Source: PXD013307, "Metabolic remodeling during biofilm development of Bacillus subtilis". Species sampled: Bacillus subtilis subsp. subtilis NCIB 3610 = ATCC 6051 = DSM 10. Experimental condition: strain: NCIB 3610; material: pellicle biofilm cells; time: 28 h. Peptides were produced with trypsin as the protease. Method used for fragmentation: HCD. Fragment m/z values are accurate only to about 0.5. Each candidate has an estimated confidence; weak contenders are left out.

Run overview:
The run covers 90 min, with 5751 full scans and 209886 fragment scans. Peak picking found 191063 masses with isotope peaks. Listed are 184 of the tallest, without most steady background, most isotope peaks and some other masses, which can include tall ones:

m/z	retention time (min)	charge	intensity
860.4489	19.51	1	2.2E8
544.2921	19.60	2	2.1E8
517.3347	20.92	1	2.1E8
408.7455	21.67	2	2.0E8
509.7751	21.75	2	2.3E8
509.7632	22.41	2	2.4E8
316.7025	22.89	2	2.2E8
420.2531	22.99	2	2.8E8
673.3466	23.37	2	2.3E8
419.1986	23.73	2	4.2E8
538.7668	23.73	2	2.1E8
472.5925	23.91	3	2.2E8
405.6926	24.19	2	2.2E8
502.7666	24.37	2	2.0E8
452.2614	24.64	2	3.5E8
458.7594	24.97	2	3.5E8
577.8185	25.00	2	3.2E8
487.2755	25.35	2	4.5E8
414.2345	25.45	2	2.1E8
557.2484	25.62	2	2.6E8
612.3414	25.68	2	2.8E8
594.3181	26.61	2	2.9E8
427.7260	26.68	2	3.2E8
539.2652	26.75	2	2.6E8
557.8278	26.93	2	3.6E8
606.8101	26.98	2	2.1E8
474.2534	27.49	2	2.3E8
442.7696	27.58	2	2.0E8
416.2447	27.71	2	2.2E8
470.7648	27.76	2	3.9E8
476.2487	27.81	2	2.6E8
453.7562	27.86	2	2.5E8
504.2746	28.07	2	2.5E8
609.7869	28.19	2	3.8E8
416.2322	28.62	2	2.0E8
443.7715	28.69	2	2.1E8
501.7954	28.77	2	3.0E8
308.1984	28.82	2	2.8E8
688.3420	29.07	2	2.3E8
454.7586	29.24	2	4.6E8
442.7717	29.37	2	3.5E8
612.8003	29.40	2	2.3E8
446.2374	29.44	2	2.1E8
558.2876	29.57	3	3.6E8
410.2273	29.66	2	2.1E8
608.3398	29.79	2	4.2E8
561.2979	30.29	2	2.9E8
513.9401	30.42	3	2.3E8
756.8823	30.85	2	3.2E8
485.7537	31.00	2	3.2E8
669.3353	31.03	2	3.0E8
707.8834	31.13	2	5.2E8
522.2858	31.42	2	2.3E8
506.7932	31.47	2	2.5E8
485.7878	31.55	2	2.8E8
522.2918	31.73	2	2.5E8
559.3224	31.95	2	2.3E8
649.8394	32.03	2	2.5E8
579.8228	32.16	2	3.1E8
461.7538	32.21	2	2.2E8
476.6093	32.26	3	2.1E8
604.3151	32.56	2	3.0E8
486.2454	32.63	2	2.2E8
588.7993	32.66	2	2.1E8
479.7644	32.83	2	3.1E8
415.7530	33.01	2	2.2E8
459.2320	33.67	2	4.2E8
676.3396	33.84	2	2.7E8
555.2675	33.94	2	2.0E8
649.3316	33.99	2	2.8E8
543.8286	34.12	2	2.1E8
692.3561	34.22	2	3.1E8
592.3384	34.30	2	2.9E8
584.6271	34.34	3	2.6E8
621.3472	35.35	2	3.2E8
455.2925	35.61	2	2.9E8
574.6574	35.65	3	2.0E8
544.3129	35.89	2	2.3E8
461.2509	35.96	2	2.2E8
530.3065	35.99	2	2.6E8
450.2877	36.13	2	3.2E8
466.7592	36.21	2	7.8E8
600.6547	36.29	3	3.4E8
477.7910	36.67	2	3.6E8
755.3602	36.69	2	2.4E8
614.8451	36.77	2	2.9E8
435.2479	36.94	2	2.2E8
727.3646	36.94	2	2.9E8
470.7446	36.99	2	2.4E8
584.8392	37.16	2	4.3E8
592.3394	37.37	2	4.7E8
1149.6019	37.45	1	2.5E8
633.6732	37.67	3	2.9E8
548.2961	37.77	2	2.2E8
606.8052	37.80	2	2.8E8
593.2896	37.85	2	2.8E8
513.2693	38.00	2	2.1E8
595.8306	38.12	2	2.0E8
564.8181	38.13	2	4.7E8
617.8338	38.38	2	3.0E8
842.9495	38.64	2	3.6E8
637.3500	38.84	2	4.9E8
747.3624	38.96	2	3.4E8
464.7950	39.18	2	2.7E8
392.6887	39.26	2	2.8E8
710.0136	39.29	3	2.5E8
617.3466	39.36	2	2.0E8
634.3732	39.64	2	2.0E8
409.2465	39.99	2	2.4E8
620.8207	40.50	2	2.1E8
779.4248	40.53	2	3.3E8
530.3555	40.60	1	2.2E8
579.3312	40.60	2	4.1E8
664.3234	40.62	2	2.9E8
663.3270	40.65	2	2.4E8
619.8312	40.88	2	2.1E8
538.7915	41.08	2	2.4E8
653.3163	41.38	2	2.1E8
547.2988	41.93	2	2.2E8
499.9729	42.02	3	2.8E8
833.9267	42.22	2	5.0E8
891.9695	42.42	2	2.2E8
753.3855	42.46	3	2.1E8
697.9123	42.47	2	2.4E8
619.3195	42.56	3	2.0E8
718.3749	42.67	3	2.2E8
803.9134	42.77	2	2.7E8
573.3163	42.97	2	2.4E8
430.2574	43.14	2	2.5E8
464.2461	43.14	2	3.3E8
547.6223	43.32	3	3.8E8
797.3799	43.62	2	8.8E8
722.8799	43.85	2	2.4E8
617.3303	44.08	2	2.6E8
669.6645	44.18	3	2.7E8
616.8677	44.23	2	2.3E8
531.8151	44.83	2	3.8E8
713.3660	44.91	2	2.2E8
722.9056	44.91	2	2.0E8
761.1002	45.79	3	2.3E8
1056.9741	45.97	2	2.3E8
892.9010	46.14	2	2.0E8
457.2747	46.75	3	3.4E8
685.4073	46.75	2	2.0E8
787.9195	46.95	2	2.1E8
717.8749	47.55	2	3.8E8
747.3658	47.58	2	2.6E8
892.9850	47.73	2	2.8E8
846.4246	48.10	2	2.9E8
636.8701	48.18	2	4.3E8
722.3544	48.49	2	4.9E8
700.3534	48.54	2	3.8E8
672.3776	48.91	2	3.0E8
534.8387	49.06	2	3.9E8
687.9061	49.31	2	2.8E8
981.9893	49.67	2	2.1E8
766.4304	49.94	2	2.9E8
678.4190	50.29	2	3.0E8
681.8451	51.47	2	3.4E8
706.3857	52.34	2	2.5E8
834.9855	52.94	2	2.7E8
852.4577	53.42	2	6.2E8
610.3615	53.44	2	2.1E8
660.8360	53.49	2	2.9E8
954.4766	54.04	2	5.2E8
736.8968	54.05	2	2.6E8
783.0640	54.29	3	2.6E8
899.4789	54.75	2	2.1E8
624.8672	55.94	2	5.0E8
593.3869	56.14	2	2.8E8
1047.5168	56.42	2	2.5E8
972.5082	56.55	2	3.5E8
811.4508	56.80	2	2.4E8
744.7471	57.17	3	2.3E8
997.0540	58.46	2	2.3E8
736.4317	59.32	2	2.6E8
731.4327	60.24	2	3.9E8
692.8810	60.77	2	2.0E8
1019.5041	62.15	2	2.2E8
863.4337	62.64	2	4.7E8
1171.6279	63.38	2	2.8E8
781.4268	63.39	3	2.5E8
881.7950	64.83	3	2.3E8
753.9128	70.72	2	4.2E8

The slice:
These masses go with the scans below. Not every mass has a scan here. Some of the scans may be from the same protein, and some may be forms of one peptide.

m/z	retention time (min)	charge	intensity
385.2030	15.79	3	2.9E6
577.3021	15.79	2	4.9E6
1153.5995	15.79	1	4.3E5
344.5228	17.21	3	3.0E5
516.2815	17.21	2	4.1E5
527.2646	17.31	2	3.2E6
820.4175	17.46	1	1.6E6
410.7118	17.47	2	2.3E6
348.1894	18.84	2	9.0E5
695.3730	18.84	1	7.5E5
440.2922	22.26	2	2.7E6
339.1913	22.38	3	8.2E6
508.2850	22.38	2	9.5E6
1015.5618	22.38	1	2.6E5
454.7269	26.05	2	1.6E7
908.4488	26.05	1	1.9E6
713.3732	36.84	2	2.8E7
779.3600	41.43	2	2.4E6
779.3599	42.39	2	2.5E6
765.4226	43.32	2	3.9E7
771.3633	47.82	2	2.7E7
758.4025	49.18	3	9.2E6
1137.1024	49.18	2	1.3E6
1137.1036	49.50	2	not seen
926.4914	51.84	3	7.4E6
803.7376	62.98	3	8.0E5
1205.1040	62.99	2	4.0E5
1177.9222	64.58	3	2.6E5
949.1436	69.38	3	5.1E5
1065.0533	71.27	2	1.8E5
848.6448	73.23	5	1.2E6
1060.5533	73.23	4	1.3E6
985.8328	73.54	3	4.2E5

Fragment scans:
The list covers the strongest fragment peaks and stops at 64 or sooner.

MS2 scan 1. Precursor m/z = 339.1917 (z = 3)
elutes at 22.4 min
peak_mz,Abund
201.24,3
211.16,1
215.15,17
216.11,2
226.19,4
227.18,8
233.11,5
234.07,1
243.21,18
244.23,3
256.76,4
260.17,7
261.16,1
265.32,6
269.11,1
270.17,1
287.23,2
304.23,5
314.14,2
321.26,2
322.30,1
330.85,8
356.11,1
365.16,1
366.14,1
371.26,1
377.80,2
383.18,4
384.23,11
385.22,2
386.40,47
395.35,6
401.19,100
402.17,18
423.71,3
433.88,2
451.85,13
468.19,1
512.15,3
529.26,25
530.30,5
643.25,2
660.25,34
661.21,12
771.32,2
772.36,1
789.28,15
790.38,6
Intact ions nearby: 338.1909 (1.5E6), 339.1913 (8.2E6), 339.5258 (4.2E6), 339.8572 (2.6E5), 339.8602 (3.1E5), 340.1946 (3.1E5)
Assignment: IIEMKPER, probability 99%
Source protein: Aspartokinase 1 (dapG, Q04795)
Peak identities: 201.24 [y3^2+]; 215.15 [y5-18^3+ or y5-17^3+]; 227.18 [b2]; 265.32 [y4^2+]; 304.23 [y2]; 330.85 [y5^2+]; 383.18 [y3-18]; 384.23 [y3-17]; 385.22 [y3-17 iso1]; 386.40 [y6-18^2+]; 395.35 [y6^2+]; 401.19 [y3]; 402.17 [y3 iso1]; 451.85 [y7^2+]; 529.26 [y4]; 530.30 [y4 iso1]; 660.25 [y5]; 661.21 [y5 iso1]; 789.28 [y6]; 790.38 [y6 iso1]

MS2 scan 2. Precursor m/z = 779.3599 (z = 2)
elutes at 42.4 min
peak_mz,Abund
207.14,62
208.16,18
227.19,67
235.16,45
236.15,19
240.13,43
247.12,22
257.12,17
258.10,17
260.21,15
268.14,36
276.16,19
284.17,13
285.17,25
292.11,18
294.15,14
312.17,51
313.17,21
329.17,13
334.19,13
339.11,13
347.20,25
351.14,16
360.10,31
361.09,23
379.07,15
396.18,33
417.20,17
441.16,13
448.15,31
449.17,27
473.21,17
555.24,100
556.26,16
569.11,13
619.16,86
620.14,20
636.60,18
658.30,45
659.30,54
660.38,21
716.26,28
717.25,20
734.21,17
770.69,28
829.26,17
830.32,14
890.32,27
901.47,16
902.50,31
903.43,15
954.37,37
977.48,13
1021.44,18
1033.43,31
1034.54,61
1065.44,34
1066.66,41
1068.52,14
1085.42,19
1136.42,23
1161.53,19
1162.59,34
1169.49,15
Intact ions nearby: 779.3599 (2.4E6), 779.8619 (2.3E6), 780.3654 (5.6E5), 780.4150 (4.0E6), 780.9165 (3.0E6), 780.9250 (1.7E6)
Assignment: ILMDMGYDPM[+15.9949]VTR, probability 99%
Source protein: Aspartokinase 1 (dapG, Q04795)
Peak identities: 227.19 [b2]; 258.10 [y2-18]; 276.16 [y2]; 473.21 [b4]; 619.16 [y5]; 620.14 [y5 iso1]; 716.26 [y6-18]; 734.21 [y6]; 954.37 [y8]; 1085.42 [y9]

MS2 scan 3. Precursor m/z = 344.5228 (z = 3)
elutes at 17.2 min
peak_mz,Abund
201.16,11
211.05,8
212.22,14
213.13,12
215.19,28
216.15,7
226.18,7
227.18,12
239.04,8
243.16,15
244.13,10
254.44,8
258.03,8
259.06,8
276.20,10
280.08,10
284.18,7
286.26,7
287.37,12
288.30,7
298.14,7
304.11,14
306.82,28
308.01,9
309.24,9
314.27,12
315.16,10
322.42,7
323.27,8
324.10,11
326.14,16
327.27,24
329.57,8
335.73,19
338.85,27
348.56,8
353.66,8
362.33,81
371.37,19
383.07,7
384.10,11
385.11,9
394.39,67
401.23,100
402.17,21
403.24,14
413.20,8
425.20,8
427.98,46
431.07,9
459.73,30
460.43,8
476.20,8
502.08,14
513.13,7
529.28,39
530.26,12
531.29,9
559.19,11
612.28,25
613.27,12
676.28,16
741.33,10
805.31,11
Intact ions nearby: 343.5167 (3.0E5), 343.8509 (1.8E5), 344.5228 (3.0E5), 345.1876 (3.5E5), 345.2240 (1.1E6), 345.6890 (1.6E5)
Against scan 1, the neutral mass is about 15.99 Da heavier. Shared peaks include scan 1's b2, y2, y3 and y4. Moved by the same mass, divided by the ion's charge: scan 1's y5 to 676.28, y6 to 805.31, y7^2+ to 459.73.
Assignment: IIEM[+15.9949]KPER, probability 99%
Source protein: Aspartokinase 1 (dapG, Q04795)
Peak identities: 227.18 [b2]; 286.26 [y2-18]; 304.11 [y2]; 383.07 [y3-18]; 394.39 [y6-18^2+]; 401.23 [y3]; 402.17 [y3 iso1]; 459.73 [y7^2+]; 529.28 [y4]; 530.26 [y4 iso1]; 676.28 [y5]; 805.31 [y6]

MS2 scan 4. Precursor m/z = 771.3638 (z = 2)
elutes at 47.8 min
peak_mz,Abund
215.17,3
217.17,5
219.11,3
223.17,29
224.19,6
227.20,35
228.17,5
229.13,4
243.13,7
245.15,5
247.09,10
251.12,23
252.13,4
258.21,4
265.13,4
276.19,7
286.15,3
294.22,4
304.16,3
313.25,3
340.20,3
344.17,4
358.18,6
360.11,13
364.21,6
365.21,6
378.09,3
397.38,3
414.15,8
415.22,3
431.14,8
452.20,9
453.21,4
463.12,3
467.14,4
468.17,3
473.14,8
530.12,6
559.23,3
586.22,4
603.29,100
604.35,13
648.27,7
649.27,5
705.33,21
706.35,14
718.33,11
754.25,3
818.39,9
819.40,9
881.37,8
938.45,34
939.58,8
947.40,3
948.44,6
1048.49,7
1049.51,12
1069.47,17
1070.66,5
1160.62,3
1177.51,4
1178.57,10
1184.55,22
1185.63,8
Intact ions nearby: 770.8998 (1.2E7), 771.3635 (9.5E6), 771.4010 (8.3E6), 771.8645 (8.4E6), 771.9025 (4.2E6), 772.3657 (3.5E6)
Compared with scan 2, this peptide measures about 15.99 Da lighter. The peaks in common include scan 2's b2, b4 and y2. Moved by the same mass: scan 2's y5 to 603.29, y6 to 718.33, y8 to 938.45, y9 to 1069.47.
Assignment: ILMDMGYDPMVTR, probability 99%
Source protein: Aspartokinase 1 (dapG, Q04795)
Peak identities: 227.20 [b2]; 258.21 [y2-18]; 276.19 [y2]; 340.20 [b3-18]; 360.11 [y6^2+]; 473.14 [b4]; 603.29 [y5]; 718.33 [y6]; 881.37 [y7]; 938.45 [y8]; 939.58 [y8 iso1]; 1069.47 [y9]; 1070.66 [y9 iso1]; 1184.55 [y10]; 1185.63 [y10 iso1]

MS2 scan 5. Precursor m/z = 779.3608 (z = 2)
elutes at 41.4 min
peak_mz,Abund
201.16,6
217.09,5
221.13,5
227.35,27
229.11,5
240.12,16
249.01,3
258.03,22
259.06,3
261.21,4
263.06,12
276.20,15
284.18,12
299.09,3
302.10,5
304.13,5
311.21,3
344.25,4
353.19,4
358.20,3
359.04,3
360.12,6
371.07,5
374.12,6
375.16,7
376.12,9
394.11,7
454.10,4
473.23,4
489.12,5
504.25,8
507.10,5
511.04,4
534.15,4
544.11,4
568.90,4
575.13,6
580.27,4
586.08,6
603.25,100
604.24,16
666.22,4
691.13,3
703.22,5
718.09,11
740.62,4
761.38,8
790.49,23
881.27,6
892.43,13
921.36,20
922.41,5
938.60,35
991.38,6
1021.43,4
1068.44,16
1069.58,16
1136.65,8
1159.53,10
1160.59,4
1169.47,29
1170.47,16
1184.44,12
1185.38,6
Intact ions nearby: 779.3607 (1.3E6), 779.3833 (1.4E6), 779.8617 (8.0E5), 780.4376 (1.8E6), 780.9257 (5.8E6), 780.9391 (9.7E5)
Relative to scan 4, the neutral mass is about 15.99 Da heavier. The peaks in common include scan 4's b2, y2, y5, y6, y7, y8 and y10.
Assignment: ILM[+15.9949]DMGYDPMVTR, probability 99%
Source protein: Aspartokinase 1 (dapG, Q04795)
Peak identities: 227.35 [b2]; 258.03 [y2-18]; 276.20 [y2]; 358.20 [y3-17]; 374.12 [b3]; 375.16 [y3]; 603.25 [y5]; 604.24 [y5 iso1]; 666.22 [y11^2+]; 718.09 [y6]; 881.27 [y7]; 921.36 [y8-17]; 922.41 [y8-17 iso1]; 938.60 [y8]; 1184.44 [y10]; 1185.38 [y10 iso1]

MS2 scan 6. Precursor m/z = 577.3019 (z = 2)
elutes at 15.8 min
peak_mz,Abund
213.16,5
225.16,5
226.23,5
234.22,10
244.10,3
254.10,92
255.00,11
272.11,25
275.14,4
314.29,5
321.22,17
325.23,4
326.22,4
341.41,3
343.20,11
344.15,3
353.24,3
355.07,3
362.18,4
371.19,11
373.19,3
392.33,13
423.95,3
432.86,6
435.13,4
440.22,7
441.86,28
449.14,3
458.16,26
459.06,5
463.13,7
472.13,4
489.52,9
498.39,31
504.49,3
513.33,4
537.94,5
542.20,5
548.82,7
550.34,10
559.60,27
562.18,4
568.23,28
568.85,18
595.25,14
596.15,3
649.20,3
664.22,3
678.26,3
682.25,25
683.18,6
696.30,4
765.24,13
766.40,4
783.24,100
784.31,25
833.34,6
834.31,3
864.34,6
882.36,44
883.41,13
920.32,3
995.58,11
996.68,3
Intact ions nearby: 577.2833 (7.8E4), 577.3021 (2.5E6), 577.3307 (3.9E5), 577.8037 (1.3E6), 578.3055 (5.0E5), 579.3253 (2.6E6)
Assignment: GTLVTSHHSSK, probability 99%
Source protein: Aspartokinase 1 (dapG, Q04795)
Peak identities: 234.22 [y2]; 244.10 [a3]; 254.10 [b3-18]; 272.11 [b3]; 321.22 [y3]; 343.20 [a4]; 353.24 [b4-18]; 371.19 [b4]; 392.33 [y7^2+]; 440.22 [y4-18]; 441.86 [y8^2+]; 458.16 [y4]; 459.06 [y4 iso1]; 498.39 [y9^2+]; 548.82 [y10^2+]; 568.23 [prec-18^2+]; 595.25 [y5]; 596.15 [y5 iso1]; 664.22 [y6-18]; 678.26 [b7-18]; 682.25 [y6]; 683.18 [y6 iso1]; 696.30 [b7]; 765.24 [y7-18]; 783.24 [y7]; 784.31 [y7 iso1]; 833.34 [b8]; 834.31 [b8 iso1]; 864.34 [y8-18]; 882.36 [y8]; 883.41 [y8 iso1]; 920.32 [b9]; 995.58 [y9]; 996.68 [y9 iso1]

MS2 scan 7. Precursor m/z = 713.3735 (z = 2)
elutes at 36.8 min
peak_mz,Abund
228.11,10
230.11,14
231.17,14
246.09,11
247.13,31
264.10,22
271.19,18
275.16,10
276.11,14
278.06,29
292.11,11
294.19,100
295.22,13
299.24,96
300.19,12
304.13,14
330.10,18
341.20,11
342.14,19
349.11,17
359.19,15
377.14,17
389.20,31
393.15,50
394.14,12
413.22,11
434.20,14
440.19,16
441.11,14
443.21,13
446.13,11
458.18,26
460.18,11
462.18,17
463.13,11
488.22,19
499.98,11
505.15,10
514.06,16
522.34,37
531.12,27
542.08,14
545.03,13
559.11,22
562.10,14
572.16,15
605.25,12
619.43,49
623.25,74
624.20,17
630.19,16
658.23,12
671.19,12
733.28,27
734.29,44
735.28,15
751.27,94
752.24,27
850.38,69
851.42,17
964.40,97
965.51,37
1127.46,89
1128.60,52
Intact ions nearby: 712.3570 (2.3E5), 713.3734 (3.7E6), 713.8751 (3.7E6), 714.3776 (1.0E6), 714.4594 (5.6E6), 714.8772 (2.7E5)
Assignment: IGQYNVQTEVFK, probability 99%
Source protein: Aspartokinase 1 (dapG, Q04795)
Peak identities: 271.19 [a3]; 276.11 [y2-18]; 294.19 [y2]; 299.24 [b3]; 393.15 [y3]; 394.14 [y3 iso1]; 434.20 [a4]; 462.18 [b4]; 505.15 [y4-17]; 522.34 [y4]; 559.11 [b5-17]; 605.25 [y5-18]; 623.25 [y5]; 624.20 [y5 iso1]; 658.23 [b6-17]; 733.28 [y6-18]; 734.29 [y6-17]; 735.28 [y6-17 iso1]; 751.27 [y6]; 752.24 [y6 iso1]; 850.38 [y7]; 851.42 [y7 iso1]; 964.40 [y8]; 965.51 [y8 iso1]; 1127.46 [y9]; 1128.60 [y9 iso1]

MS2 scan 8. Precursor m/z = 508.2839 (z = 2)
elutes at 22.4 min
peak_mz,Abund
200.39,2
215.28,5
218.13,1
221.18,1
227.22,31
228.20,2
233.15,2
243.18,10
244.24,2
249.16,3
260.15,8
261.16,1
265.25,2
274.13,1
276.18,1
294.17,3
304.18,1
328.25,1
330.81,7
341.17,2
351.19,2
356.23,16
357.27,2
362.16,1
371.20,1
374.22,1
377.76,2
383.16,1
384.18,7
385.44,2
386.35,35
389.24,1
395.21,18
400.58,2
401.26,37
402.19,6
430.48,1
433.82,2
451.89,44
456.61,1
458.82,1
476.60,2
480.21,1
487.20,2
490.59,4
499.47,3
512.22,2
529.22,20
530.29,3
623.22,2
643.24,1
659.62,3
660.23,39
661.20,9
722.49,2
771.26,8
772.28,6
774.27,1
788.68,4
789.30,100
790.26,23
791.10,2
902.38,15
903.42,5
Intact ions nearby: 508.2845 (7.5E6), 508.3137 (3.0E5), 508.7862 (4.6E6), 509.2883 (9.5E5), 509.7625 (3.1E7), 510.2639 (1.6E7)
The same neutral mass as scan 1, in a different charge state and at about the same time. Recurring here: that scan's b2, y3, y4, y5, y5^2+, y6, y6^2+ and y7^2+.
Assignment: IIEMKPER, probability 99%
Source protein: Aspartokinase 1 (dapG, Q04795)
Peak identities: 227.22 [b2]; 330.81 [y5^2+]; 356.23 [b3]; 357.27 [b3 iso1]; 384.18 [y3-17]; 386.35 [y6-18^2+]; 395.21 [y6^2+]; 401.26 [y3]; 402.19 [y3 iso1]; 451.89 [y7^2+]; 529.22 [y4]; 530.29 [y4 iso1]; 660.23 [y5]; 661.20 [y5 iso1]; 771.26 [y6-18]; 789.30 [y6]; 790.26 [y6 iso1]; 902.38 [y7]; 903.42 [y7 iso1]

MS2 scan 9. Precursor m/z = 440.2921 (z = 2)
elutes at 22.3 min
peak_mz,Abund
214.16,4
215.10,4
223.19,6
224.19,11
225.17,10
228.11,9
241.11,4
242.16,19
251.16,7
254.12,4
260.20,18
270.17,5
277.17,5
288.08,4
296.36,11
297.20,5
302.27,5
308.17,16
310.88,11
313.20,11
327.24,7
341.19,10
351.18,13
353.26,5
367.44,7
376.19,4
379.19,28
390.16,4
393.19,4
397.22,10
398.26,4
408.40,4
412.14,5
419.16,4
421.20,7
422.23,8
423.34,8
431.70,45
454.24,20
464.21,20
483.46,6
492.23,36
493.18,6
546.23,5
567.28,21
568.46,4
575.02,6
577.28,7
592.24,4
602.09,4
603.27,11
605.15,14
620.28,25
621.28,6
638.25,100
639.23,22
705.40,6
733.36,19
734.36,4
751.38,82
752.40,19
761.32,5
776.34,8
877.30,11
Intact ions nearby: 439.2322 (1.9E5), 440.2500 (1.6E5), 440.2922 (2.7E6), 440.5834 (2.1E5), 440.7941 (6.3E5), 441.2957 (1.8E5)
Assignment: KLALGHIK, probability 99%
Source protein: Aspartokinase 1 (dapG, Q04795)
Peak identities: 214.16 [a2]; 224.19 [b2-18]; 228.11 [y4^2+]; 242.16 [b2]; 260.20 [y2]; 313.20 [b3]; 376.19 [y7^2+]; 379.19 [y3-18]; 397.22 [y3]; 431.70 [prec-18^2+]; 454.24 [y4]; 567.28 [y5]; 568.46 [y5 iso1]; 603.27 [b6-17]; 620.28 [b6]; 638.25 [y6]; 639.23 [y6 iso1]; 705.40 [a7]; 733.36 [b7]; 751.38 [y7]; 752.40 [y7 iso1]

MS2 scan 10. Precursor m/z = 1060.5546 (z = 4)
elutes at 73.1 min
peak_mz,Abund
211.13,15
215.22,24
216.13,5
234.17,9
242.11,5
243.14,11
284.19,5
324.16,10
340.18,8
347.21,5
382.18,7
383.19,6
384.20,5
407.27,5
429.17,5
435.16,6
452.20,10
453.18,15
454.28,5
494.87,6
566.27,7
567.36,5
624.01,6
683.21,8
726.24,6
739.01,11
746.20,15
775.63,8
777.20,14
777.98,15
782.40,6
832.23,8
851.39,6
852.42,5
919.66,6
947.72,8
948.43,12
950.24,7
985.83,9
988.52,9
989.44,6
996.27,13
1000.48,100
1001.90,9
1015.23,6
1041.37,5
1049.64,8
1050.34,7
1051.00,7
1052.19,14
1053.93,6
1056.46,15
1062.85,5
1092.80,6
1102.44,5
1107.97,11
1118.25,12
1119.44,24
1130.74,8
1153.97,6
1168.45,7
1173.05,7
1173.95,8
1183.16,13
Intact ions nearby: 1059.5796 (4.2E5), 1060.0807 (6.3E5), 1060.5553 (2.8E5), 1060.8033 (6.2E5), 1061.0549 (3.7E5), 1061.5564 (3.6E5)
Assignment: EIPILQSADSHTTIWVLVHEADMVPAVNALHEVFELSK, probability 98%
Source protein: Aspartokinase 1 (dapG, Q04795)
Peak identities: 215.22 [a2]; 234.17 [y2]; 243.14 [b2]; 340.18 [b3]; 347.21 [y3]; 453.18 [b4]; 454.28 [b4 iso1]; 494.87 [y8^2+]; 566.27 [b5]; 746.20 [y20^3+]; 851.39 [y7]; 988.52 [y8]; 989.44 [y8 iso1]

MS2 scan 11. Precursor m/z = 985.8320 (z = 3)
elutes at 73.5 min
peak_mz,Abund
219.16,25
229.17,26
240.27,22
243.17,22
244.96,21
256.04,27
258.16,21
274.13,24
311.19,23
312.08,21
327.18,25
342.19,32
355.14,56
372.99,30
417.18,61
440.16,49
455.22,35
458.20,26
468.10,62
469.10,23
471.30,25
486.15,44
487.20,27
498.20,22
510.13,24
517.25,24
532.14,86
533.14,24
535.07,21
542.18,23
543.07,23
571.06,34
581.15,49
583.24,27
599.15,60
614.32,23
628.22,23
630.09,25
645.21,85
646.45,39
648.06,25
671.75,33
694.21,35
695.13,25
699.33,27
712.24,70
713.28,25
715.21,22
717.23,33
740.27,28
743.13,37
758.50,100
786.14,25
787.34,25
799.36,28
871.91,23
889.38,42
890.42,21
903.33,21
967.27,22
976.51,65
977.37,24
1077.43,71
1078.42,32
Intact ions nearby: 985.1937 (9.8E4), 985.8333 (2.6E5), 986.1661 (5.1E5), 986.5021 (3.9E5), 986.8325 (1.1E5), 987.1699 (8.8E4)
Assignment: EQDLLLSC[+57.0215]GETISSVVFTSMLLDNGVK, probability 99%
Source protein: Aspartokinase 1 (dapG, Q04795)
Peak identities: 372.99 [b3]; 417.18 [y4]; 468.10 [b4-18]; 486.15 [b4]; 532.14 [y5]; 533.14 [y5 iso1]; 581.15 [b5-18]; 599.15 [b5]; 628.22 [y6-17]; 645.21 [y6]; 712.24 [b6]; 713.28 [b6 iso1]; 740.27 [y7-18]; 758.50 [y7 or b14-18^2+]; 799.36 [b7 or y15^2+]; 889.38 [y8]; 890.42 [y8 iso1]; 976.51 [y9]; 977.37 [y9 iso1]; 1077.43 [y10]; 1078.42 [y10 iso1]

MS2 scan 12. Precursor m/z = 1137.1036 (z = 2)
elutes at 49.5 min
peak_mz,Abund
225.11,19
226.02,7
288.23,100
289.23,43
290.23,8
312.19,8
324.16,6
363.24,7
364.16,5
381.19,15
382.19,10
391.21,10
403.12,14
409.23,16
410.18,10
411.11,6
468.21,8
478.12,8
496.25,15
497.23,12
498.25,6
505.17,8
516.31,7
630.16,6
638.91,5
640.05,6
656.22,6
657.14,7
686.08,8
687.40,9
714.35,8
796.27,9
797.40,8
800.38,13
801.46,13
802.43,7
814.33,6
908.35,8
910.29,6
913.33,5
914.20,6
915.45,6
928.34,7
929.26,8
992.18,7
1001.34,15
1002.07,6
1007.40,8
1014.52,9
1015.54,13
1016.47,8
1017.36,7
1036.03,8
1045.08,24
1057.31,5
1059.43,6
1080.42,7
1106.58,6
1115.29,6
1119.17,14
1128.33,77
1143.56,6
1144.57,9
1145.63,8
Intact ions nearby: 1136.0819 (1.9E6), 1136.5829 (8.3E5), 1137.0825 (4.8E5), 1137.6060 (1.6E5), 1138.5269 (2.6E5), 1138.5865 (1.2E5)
Assignment: LFSVLANHDAVVVAGFQGATEK, probability 90%
Source protein: Aspartokinase 1 (dapG, Q04795)
Peak identities: 505.17 [y5]; 638.91 [y13^2+]; 687.40 [y14-18^2+]; 908.35 [y9]; 1106.58 [y11]; 1128.33 [prec-18^2+]

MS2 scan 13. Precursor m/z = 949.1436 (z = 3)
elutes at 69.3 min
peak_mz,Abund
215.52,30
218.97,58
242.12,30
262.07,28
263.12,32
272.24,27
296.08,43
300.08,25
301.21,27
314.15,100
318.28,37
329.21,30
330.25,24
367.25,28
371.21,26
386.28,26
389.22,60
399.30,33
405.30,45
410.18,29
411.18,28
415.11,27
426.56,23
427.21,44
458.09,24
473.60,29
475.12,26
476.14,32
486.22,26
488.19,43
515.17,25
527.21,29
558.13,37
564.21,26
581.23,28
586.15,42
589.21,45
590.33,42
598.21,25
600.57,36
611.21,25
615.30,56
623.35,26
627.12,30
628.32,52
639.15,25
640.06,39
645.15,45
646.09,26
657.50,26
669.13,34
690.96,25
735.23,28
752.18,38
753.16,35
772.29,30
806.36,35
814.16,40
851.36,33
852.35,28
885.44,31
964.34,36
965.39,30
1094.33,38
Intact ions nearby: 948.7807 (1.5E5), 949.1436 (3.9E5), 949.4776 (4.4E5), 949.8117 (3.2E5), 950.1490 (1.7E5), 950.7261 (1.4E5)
Assignment: AM[+15.9949]ANAGISVDFFNITPSEIVYTVAGNK, probability 90%
Source protein: Aspartokinase 1 (dapG, Q04795)
Peak identities: 218.97 [b2]; 262.07 [a3]; 300.08 [y3-18]; 318.28 [y3]; 389.22 [y4]; 458.09 [b5-17]; 475.12 [b5]; 488.19 [y5]; 515.17 [b6-17]; 589.21 [y6]; 639.15 [y12^2+]; 645.15 [b7]; 735.23 [y7-17]; 752.18 [y7]; 851.36 [y8]; 964.34 [y9]

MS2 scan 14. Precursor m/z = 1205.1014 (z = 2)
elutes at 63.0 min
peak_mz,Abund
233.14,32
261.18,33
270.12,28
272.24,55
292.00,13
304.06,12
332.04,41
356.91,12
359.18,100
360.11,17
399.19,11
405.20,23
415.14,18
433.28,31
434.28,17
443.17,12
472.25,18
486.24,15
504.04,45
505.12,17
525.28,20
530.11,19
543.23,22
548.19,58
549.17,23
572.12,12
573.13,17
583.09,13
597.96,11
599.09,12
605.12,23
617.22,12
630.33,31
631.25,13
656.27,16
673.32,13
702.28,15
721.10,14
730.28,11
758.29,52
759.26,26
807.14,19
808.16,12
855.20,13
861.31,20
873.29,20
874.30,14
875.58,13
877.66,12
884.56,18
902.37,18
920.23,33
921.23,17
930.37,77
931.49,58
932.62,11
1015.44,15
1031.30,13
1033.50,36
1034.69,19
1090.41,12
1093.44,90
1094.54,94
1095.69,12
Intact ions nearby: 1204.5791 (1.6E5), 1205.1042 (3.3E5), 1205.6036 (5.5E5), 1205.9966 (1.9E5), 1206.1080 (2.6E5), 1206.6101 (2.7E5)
Assignment: GDPYATDSLLGLLYGDQSAISPR, probability 99%
Source protein: Aspartokinase 1 (dapG, Q04795)
Peak identities: 270.12 [b3]; 272.24 [y2]; 359.18 [y3]; 360.11 [y3 iso1]; 405.20 [a4]; 415.14 [b4-18]; 433.28 [b4]; 472.25 [y4]; 486.24 [b5-18]; 504.04 [b5]; 505.12 [b5 iso1]; 525.28 [y5-18]; 543.23 [y5]; 605.12 [b6]; 630.33 [y6]; 631.25 [y6 iso1]; 702.28 [b7-18]; 758.29 [y7]; 759.26 [y7 iso1]; 807.14 [b8]; 808.16 [b8 iso1]; 873.29 [y8]; 874.30 [y8 iso1]; 902.37 [b9-18]; 920.23 [b9]; 921.23 [b9 iso1]; 930.37 [y9]; 931.49 [y9 iso1]; 1015.44 [b10-18]; 1033.50 [b10]; 1034.69 [b10 iso1]; 1090.41 [b11]; 1093.44 [y10]

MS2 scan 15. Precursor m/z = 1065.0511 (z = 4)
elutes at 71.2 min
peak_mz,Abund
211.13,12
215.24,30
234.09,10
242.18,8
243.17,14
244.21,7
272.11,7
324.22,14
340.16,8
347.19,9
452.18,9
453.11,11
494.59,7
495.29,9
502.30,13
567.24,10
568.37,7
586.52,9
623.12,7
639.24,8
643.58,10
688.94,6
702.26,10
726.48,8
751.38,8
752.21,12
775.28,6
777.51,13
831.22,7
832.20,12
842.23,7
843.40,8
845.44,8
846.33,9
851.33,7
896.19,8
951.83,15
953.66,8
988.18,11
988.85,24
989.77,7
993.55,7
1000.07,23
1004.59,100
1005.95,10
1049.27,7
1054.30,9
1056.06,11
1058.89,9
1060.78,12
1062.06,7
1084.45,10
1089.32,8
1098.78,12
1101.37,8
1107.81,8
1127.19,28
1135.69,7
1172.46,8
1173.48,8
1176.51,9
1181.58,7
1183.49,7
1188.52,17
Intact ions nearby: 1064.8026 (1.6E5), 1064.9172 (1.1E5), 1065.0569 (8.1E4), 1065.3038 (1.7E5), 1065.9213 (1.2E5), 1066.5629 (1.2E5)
Assignment: EIPILQSADSHTTIWVLVHEADM[+15.9949]VPAVNALHEVFELSK via the M+2 peak, probability 75%; alternatively EIPILQSADSHTTIWVLVHEADM[+15.9949]VPAVN[+0.9840]ALHEVFELSK via the M+1 peak, probability 15%
Source protein: Aspartokinase 1 (dapG, Q04795)
Peak identities, assuming the first: 215.24 [a2]; 234.09 [y2]; 243.17 [b2]; 340.16 [b3]; 347.19 [y3]; 453.11 [b4]; 623.12 [y5]; 777.51 [y14^2+]; 851.33 [y7]; 1054.30 [b10]; 1101.37 [y9]; 1172.46 [y10]; 1173.48 [b11-18]; 1176.51 [y21^2+]

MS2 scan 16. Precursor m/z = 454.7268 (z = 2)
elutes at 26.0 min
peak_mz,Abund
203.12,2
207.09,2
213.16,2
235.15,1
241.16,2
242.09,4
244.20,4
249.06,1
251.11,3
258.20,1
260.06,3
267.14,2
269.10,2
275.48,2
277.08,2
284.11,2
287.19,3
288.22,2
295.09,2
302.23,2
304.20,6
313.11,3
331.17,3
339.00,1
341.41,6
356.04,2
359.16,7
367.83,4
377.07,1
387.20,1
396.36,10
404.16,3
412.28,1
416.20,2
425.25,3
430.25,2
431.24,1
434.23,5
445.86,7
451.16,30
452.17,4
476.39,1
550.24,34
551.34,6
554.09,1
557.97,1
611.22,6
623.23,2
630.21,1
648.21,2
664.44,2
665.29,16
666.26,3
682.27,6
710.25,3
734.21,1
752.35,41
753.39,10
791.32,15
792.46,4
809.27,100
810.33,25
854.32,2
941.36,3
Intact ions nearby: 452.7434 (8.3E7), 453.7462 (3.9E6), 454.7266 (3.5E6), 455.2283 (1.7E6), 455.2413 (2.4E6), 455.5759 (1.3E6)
Assignment: VGSDVFER, probability 99%
Source protein: Aspartokinase 1 (dapG, Q04795)
Peak identities: 244.20 [b3]; 287.19 [y2-17]; 304.20 [y2]; 331.17 [a4]; 359.16 [b4]; 396.36 [y7-18^2+]; 430.25 [a5]; 434.23 [y3-17]; 445.86 [prec-18^2+]; 451.16 [y3]; 452.17 [y3 iso1]; 550.24 [y4]; 551.34 [y4 iso1]; 665.29 [y5]; 666.26 [y5 iso1]; 752.35 [y6]; 753.39 [y6 iso1]; 791.32 [y7-18]; 792.46 [y7-18 iso1]; 809.27 [y7]; 810.33 [y7 iso1]

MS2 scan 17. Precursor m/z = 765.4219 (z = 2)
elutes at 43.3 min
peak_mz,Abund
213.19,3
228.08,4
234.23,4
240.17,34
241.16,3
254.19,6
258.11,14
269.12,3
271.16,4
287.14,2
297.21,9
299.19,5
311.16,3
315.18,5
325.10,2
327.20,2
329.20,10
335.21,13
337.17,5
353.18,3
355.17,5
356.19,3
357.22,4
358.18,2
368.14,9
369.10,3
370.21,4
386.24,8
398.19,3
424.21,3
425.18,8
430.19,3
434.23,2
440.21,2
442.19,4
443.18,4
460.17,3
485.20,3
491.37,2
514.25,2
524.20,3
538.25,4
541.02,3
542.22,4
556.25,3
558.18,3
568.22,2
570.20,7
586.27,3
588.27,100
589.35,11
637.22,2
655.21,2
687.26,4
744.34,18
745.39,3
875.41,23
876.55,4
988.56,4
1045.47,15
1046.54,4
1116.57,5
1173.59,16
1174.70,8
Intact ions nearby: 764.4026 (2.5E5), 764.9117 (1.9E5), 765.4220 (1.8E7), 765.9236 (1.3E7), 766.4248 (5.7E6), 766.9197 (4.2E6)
Assignment: VSAVGAGIMGVPGVTSK, probability 99%
Source protein: Aspartokinase 1 (dapG, Q04795)
Peak identities: 234.23 [y2]; 240.17 [b3-18]; 258.11 [b3]; 329.20 [a4]; 335.21 [y3]; 357.22 [b4]; 386.24 [a5]; 434.23 [y4]; 485.20 [b6]; 491.37 [y5]; 514.25 [a7]; 524.20 [b7-18]; 542.22 [b7]; 570.20 [y6-18]; 588.27 [y6]; 589.35 [y6 iso1]; 687.26 [y7]; 744.34 [y8]; 745.39 [y8 iso1]; 875.41 [y9]; 876.55 [y9 iso1]; 988.56 [y10]; 1045.47 [y11]; 1046.54 [y11 iso1]; 1116.57 [y12]; 1173.59 [y13]; 1174.70 [y13 iso1]

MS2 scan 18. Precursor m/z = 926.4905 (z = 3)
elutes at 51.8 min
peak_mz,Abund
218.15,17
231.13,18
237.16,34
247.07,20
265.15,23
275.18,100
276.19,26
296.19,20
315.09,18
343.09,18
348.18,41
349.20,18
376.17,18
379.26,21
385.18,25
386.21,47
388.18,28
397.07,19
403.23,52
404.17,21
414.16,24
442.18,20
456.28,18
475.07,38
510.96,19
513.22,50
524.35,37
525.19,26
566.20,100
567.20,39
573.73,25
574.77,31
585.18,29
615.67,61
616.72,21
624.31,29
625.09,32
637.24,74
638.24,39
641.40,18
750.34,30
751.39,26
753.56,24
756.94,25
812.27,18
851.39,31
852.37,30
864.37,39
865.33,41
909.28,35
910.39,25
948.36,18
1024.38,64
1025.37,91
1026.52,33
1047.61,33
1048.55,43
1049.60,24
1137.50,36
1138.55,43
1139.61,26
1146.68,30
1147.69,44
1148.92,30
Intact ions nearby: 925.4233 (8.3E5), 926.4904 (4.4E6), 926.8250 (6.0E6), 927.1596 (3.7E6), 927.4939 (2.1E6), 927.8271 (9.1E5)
Assignment: VVENAKPLPVVTYTEIC[+57.0215]NLAYQGAK, probability 99%
Source protein: Aspartokinase 1 (dapG, Q04795)
Peak identities: 218.15 [y2]; 275.18 [y3]; 385.18 [y4-18]; 403.23 [y4]; 414.16 [a4]; 442.18 [b4]; 513.22 [b5]; 524.35 [b10^2+]; 566.20 [y5]; 567.20 [y5 iso1]; 573.73 [b11^2+]; 624.31 [b12^2+ or b6-17]; 637.24 [y6]; 638.24 [y6 iso1]; 641.40 [b6]; 750.34 [y7]; 851.39 [b8]; 864.37 [y8]; 948.36 [b9 or b17-18^2+]; 1024.38 [y9]; 1047.61 [b10]; 1137.50 [y10]; 1146.68 [b11]

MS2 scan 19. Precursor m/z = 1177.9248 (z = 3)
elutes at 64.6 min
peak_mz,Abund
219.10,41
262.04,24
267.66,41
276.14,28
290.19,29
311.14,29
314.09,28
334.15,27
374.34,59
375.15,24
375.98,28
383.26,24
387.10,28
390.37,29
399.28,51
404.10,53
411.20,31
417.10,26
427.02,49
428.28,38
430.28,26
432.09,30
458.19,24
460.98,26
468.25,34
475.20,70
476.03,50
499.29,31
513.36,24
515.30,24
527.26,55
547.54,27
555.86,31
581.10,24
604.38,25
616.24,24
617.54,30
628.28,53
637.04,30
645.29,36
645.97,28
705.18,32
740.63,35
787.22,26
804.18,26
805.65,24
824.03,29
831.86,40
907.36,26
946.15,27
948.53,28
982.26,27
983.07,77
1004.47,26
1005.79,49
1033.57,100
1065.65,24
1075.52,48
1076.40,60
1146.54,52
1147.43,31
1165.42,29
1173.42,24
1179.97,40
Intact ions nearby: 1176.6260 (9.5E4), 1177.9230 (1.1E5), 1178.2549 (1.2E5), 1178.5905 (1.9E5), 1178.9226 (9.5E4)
Against scan 13, this peptide measures about 686.34 Da heavier. Shared peaks include that scan's b2 and b7. Moved by the same mass: scan 13's y3 to 1004.47 (y9 here), y4 to 1075.52 (y10 here).
Assignment: AM[+15.9949]ANAGISVDFFNITPSEIVYTVAGNKTETAQR, probability 90%
Source protein: Aspartokinase 1 (dapG, Q04795)
Peak identities: 219.10 [b2]; 262.04 [a3]; 290.19 [b3]; 374.34 [y3]; 387.10 [b4-17]; 404.10 [b4]; 458.19 [b5-17 or y4-17]; 475.20 [y4 or b5]; 604.38 [y5]; 645.29 [b7]; 705.18 [y6]; 1004.47 [y9]; 1075.52 [y10]; 1146.54 [y21^2+]; 1179.97 [b22^2+]

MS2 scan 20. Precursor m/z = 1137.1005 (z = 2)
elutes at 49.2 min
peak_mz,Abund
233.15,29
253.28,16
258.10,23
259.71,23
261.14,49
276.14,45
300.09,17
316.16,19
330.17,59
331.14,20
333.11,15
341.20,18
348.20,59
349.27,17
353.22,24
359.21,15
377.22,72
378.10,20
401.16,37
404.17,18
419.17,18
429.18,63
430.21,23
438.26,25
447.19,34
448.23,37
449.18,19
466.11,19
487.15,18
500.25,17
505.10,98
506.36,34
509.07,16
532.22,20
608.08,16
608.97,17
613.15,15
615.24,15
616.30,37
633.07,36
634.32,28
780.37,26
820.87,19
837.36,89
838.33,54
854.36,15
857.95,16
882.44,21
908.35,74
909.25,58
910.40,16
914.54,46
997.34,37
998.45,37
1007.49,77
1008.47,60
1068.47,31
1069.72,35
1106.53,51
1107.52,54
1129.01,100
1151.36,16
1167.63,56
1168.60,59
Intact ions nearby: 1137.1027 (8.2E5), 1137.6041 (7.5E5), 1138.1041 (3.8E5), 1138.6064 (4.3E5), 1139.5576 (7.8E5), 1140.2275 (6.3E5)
Same precursor as scan 12 and at about the same time. Recurring here: that scan's y5, y9 and y11.
Assignment: LFSVLANHDAVVVAGFQGATEK, probability 99%
Source protein: Aspartokinase 1 (dapG, Q04795)
Peak identities: 233.15 [a2]; 258.10 [y2-18]; 261.14 [b2]; 276.14 [y2]; 330.17 [b3-18]; 348.20 [b3]; 359.21 [y3-18]; 377.22 [y3]; 378.10 [y3 iso1]; 419.17 [a4]; 429.18 [b4-18]; 447.19 [b4]; 448.23 [y4]; 487.15 [y5-18]; 505.10 [y5]; 615.24 [y6-18]; 780.37 [y7]; 837.36 [y8]; 838.33 [y8 iso1]; 882.44 [b8]; 908.35 [y9]; 997.34 [b9]; 1007.49 [y10]; 1008.47 [y10 iso1]; 1068.47 [b10]; 1106.53 [y11]; 1167.63 [b11]

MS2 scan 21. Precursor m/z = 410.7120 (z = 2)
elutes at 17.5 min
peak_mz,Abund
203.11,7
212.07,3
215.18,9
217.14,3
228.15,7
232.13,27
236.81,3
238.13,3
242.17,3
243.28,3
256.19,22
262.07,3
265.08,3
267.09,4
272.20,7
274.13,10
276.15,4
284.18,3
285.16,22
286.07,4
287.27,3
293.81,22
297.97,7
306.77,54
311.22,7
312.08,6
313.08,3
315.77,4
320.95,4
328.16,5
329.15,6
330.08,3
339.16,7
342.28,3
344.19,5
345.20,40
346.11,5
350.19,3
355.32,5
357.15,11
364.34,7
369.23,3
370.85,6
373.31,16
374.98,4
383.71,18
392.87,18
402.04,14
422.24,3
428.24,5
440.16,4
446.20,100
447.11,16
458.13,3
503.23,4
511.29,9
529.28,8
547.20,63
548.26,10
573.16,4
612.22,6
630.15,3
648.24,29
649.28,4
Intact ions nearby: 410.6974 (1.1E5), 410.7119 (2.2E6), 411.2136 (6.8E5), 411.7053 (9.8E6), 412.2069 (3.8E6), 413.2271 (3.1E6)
Assignment: GDTTTIGR, probability 99%
Source protein: Aspartokinase 1 (dapG, Q04795)
Peak identities: 232.13 [y2]; 256.19 [b3-18]; 274.13 [b3 or y5^2+]; 328.16 [y3-17]; 345.20 [y3]; 357.15 [b4-18]; 373.31 [y7-18^2+]; 428.24 [y4-18]; 446.20 [y4]; 447.11 [y4 iso1]; 458.13 [b5-18]; 529.28 [y5-18]; 547.20 [y5]; 548.26 [y5 iso1]; 648.24 [y6]; 649.28 [y6 iso1]

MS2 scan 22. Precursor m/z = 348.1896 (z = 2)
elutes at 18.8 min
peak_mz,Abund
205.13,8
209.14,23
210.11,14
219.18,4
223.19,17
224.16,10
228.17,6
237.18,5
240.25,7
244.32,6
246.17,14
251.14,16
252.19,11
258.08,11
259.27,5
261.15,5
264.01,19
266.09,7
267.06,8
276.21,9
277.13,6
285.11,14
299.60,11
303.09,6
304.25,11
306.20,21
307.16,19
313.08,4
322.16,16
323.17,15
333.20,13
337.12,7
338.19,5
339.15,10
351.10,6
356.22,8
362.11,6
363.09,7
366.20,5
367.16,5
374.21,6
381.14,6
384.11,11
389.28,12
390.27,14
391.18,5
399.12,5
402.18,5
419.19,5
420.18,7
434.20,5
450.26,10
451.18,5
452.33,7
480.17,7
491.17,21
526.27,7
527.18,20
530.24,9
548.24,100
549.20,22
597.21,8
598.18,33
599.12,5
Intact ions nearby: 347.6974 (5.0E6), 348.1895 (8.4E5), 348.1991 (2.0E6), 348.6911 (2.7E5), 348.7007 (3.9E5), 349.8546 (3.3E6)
Assignment: FGGTSVK, probability 99%
Source protein: Aspartokinase 1 (dapG, Q04795)
Peak identities: 205.13 [b2]; 246.17 [y2]; 333.20 [y3]; 339.15 [prec-18^2+]; 363.09 [b4]; 434.20 [y4]; 491.17 [y5]; 530.24 [y6-18]; 548.24 [y6]

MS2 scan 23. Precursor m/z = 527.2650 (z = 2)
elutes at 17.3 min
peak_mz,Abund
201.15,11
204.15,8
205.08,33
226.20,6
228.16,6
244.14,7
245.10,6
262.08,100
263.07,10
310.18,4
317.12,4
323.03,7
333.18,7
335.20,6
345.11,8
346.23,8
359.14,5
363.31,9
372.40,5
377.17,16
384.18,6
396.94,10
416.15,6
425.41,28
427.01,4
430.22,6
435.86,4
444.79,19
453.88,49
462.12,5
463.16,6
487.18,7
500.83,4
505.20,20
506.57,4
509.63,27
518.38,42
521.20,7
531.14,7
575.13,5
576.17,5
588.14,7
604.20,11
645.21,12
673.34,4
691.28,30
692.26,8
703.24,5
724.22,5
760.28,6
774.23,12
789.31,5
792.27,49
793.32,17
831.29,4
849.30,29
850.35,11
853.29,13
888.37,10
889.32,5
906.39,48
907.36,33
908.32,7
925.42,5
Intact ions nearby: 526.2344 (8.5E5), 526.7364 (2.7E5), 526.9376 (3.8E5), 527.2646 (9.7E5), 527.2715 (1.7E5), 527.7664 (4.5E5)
Relative to scan 22, the neutral mass is about 358.15 Da heavier. The peaks in common include that scan's b2 and b4. Shifted by that mass: scan 22's y2 to 604.20 (y5 here), y3 to 691.28 (y6 here), y4 to 792.27 (y7 here), y5 to 849.30 (y8 here), y6 to 906.39 (y9 here).
Assignment: FGGTSVKDDK, probability 99%
Source protein: Aspartokinase 1 (dapG, Q04795)
Peak identities: 205.08 [b2]; 262.08 [y2 or b3]; 335.20 [a4]; 345.11 [b4-18]; 359.14 [y3-18]; 363.31 [b4]; 377.17 [y3]; 396.94 [y7^2+ or b8^2+]; 425.41 [y8^2+]; 444.79 [y9-18^2+]; 453.88 [y9^2+]; 487.18 [y4-18]; 505.20 [y4]; 518.38 [prec-18^2+]; 521.20 [a6]; 531.14 [b6-18]; 604.20 [y5]; 673.34 [y6-18]; 691.28 [y6]; 692.26 [y6 iso1]; 774.23 [b8-18]; 792.27 [y7]; 793.32 [y7 iso1]; 831.29 [y8-18]; 849.30 [y8]; 850.35 [y8 iso1]; 888.37 [y9-18]; 906.39 [y9]

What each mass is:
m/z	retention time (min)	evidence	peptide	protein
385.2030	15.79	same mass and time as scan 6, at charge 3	GTLVTSHHSSK	dapG
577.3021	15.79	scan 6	GTLVTSHHSSK	dapG
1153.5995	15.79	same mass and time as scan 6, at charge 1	GTLVTSHHSSK	dapG
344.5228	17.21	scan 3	IIEM[+15.9949]KPER	dapG
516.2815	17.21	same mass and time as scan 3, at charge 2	IIEM[+15.9949]KPER	dapG
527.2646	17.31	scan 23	FGGTSVKDDK	dapG
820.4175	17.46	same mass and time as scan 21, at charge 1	GDTTTIGR	dapG
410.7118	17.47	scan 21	GDTTTIGR	dapG
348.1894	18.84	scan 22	FGGTSVK	dapG
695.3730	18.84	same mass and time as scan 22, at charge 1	FGGTSVK	dapG
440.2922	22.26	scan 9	KLALGHIK	dapG
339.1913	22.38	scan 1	IIEMKPER	dapG
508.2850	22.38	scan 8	IIEMKPER	dapG
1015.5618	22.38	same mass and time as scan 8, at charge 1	IIEMKPER	dapG
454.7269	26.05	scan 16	VGSDVFER	dapG
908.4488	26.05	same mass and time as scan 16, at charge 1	VGSDVFER	dapG
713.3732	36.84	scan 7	IGQYNVQTEVFK	dapG
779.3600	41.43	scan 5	ILM[+15.9949]DMGYDPMVTR	dapG
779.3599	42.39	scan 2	ILMDMGYDPM[+15.9949]VTR	dapG
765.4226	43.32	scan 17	VSAVGAGIMGVPGVTSK	dapG
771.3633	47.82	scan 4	ILMDMGYDPMVTR	dapG
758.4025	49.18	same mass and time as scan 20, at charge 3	LFSVLANHDAVVVAGFQGATEK	dapG
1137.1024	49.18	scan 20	LFSVLANHDAVVVAGFQGATEK	dapG
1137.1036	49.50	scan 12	LFSVLANHDAVVVAGFQGATEK	dapG
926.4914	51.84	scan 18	VVENAKPLPVVTYTEIC[+57.0215]NLAYQGAK	dapG
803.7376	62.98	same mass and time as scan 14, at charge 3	GDPYATDSLLGLLYGDQSAISPR	dapG
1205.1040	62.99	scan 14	GDPYATDSLLGLLYGDQSAISPR	dapG
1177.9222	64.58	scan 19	AM[+15.9949]ANAGISVDFFNITPSEIVYTVAGNKTETAQR	dapG
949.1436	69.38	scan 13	AM[+15.9949]ANAGISVDFFNITPSEIVYTVAGNK	dapG
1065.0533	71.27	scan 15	EIPILQSADSHTTIWVLVHEADM[+15.9949]VPAVNALHEVFELSK via the M+2 peak (uncertain)	dapG
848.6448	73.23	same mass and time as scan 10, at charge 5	EIPILQSADSHTTIWVLVHEADMVPAVNALHEVFELSK	dapG
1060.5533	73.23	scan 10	EIPILQSADSHTTIWVLVHEADMVPAVNALHEVFELSK	dapG
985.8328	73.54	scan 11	EQDLLLSC[+57.0215]GETISSVVFTSMLLDNGVK	dapG

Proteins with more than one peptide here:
- Scans 1, 2, 3, 4, 5, 6, 7, 8, 9, 10, 11, 12, 13, 14, 15, 16, 17, 18, 19, 20, 21, 22 and 23: 17 peptides of Aspartokinase 1 (dapG, Q04795). These scans cover residues 8-17, 20-27, 47-96, 118-155, 190-214, 242-260, 280-337, 342-358 and 367-404 of its 404 residues.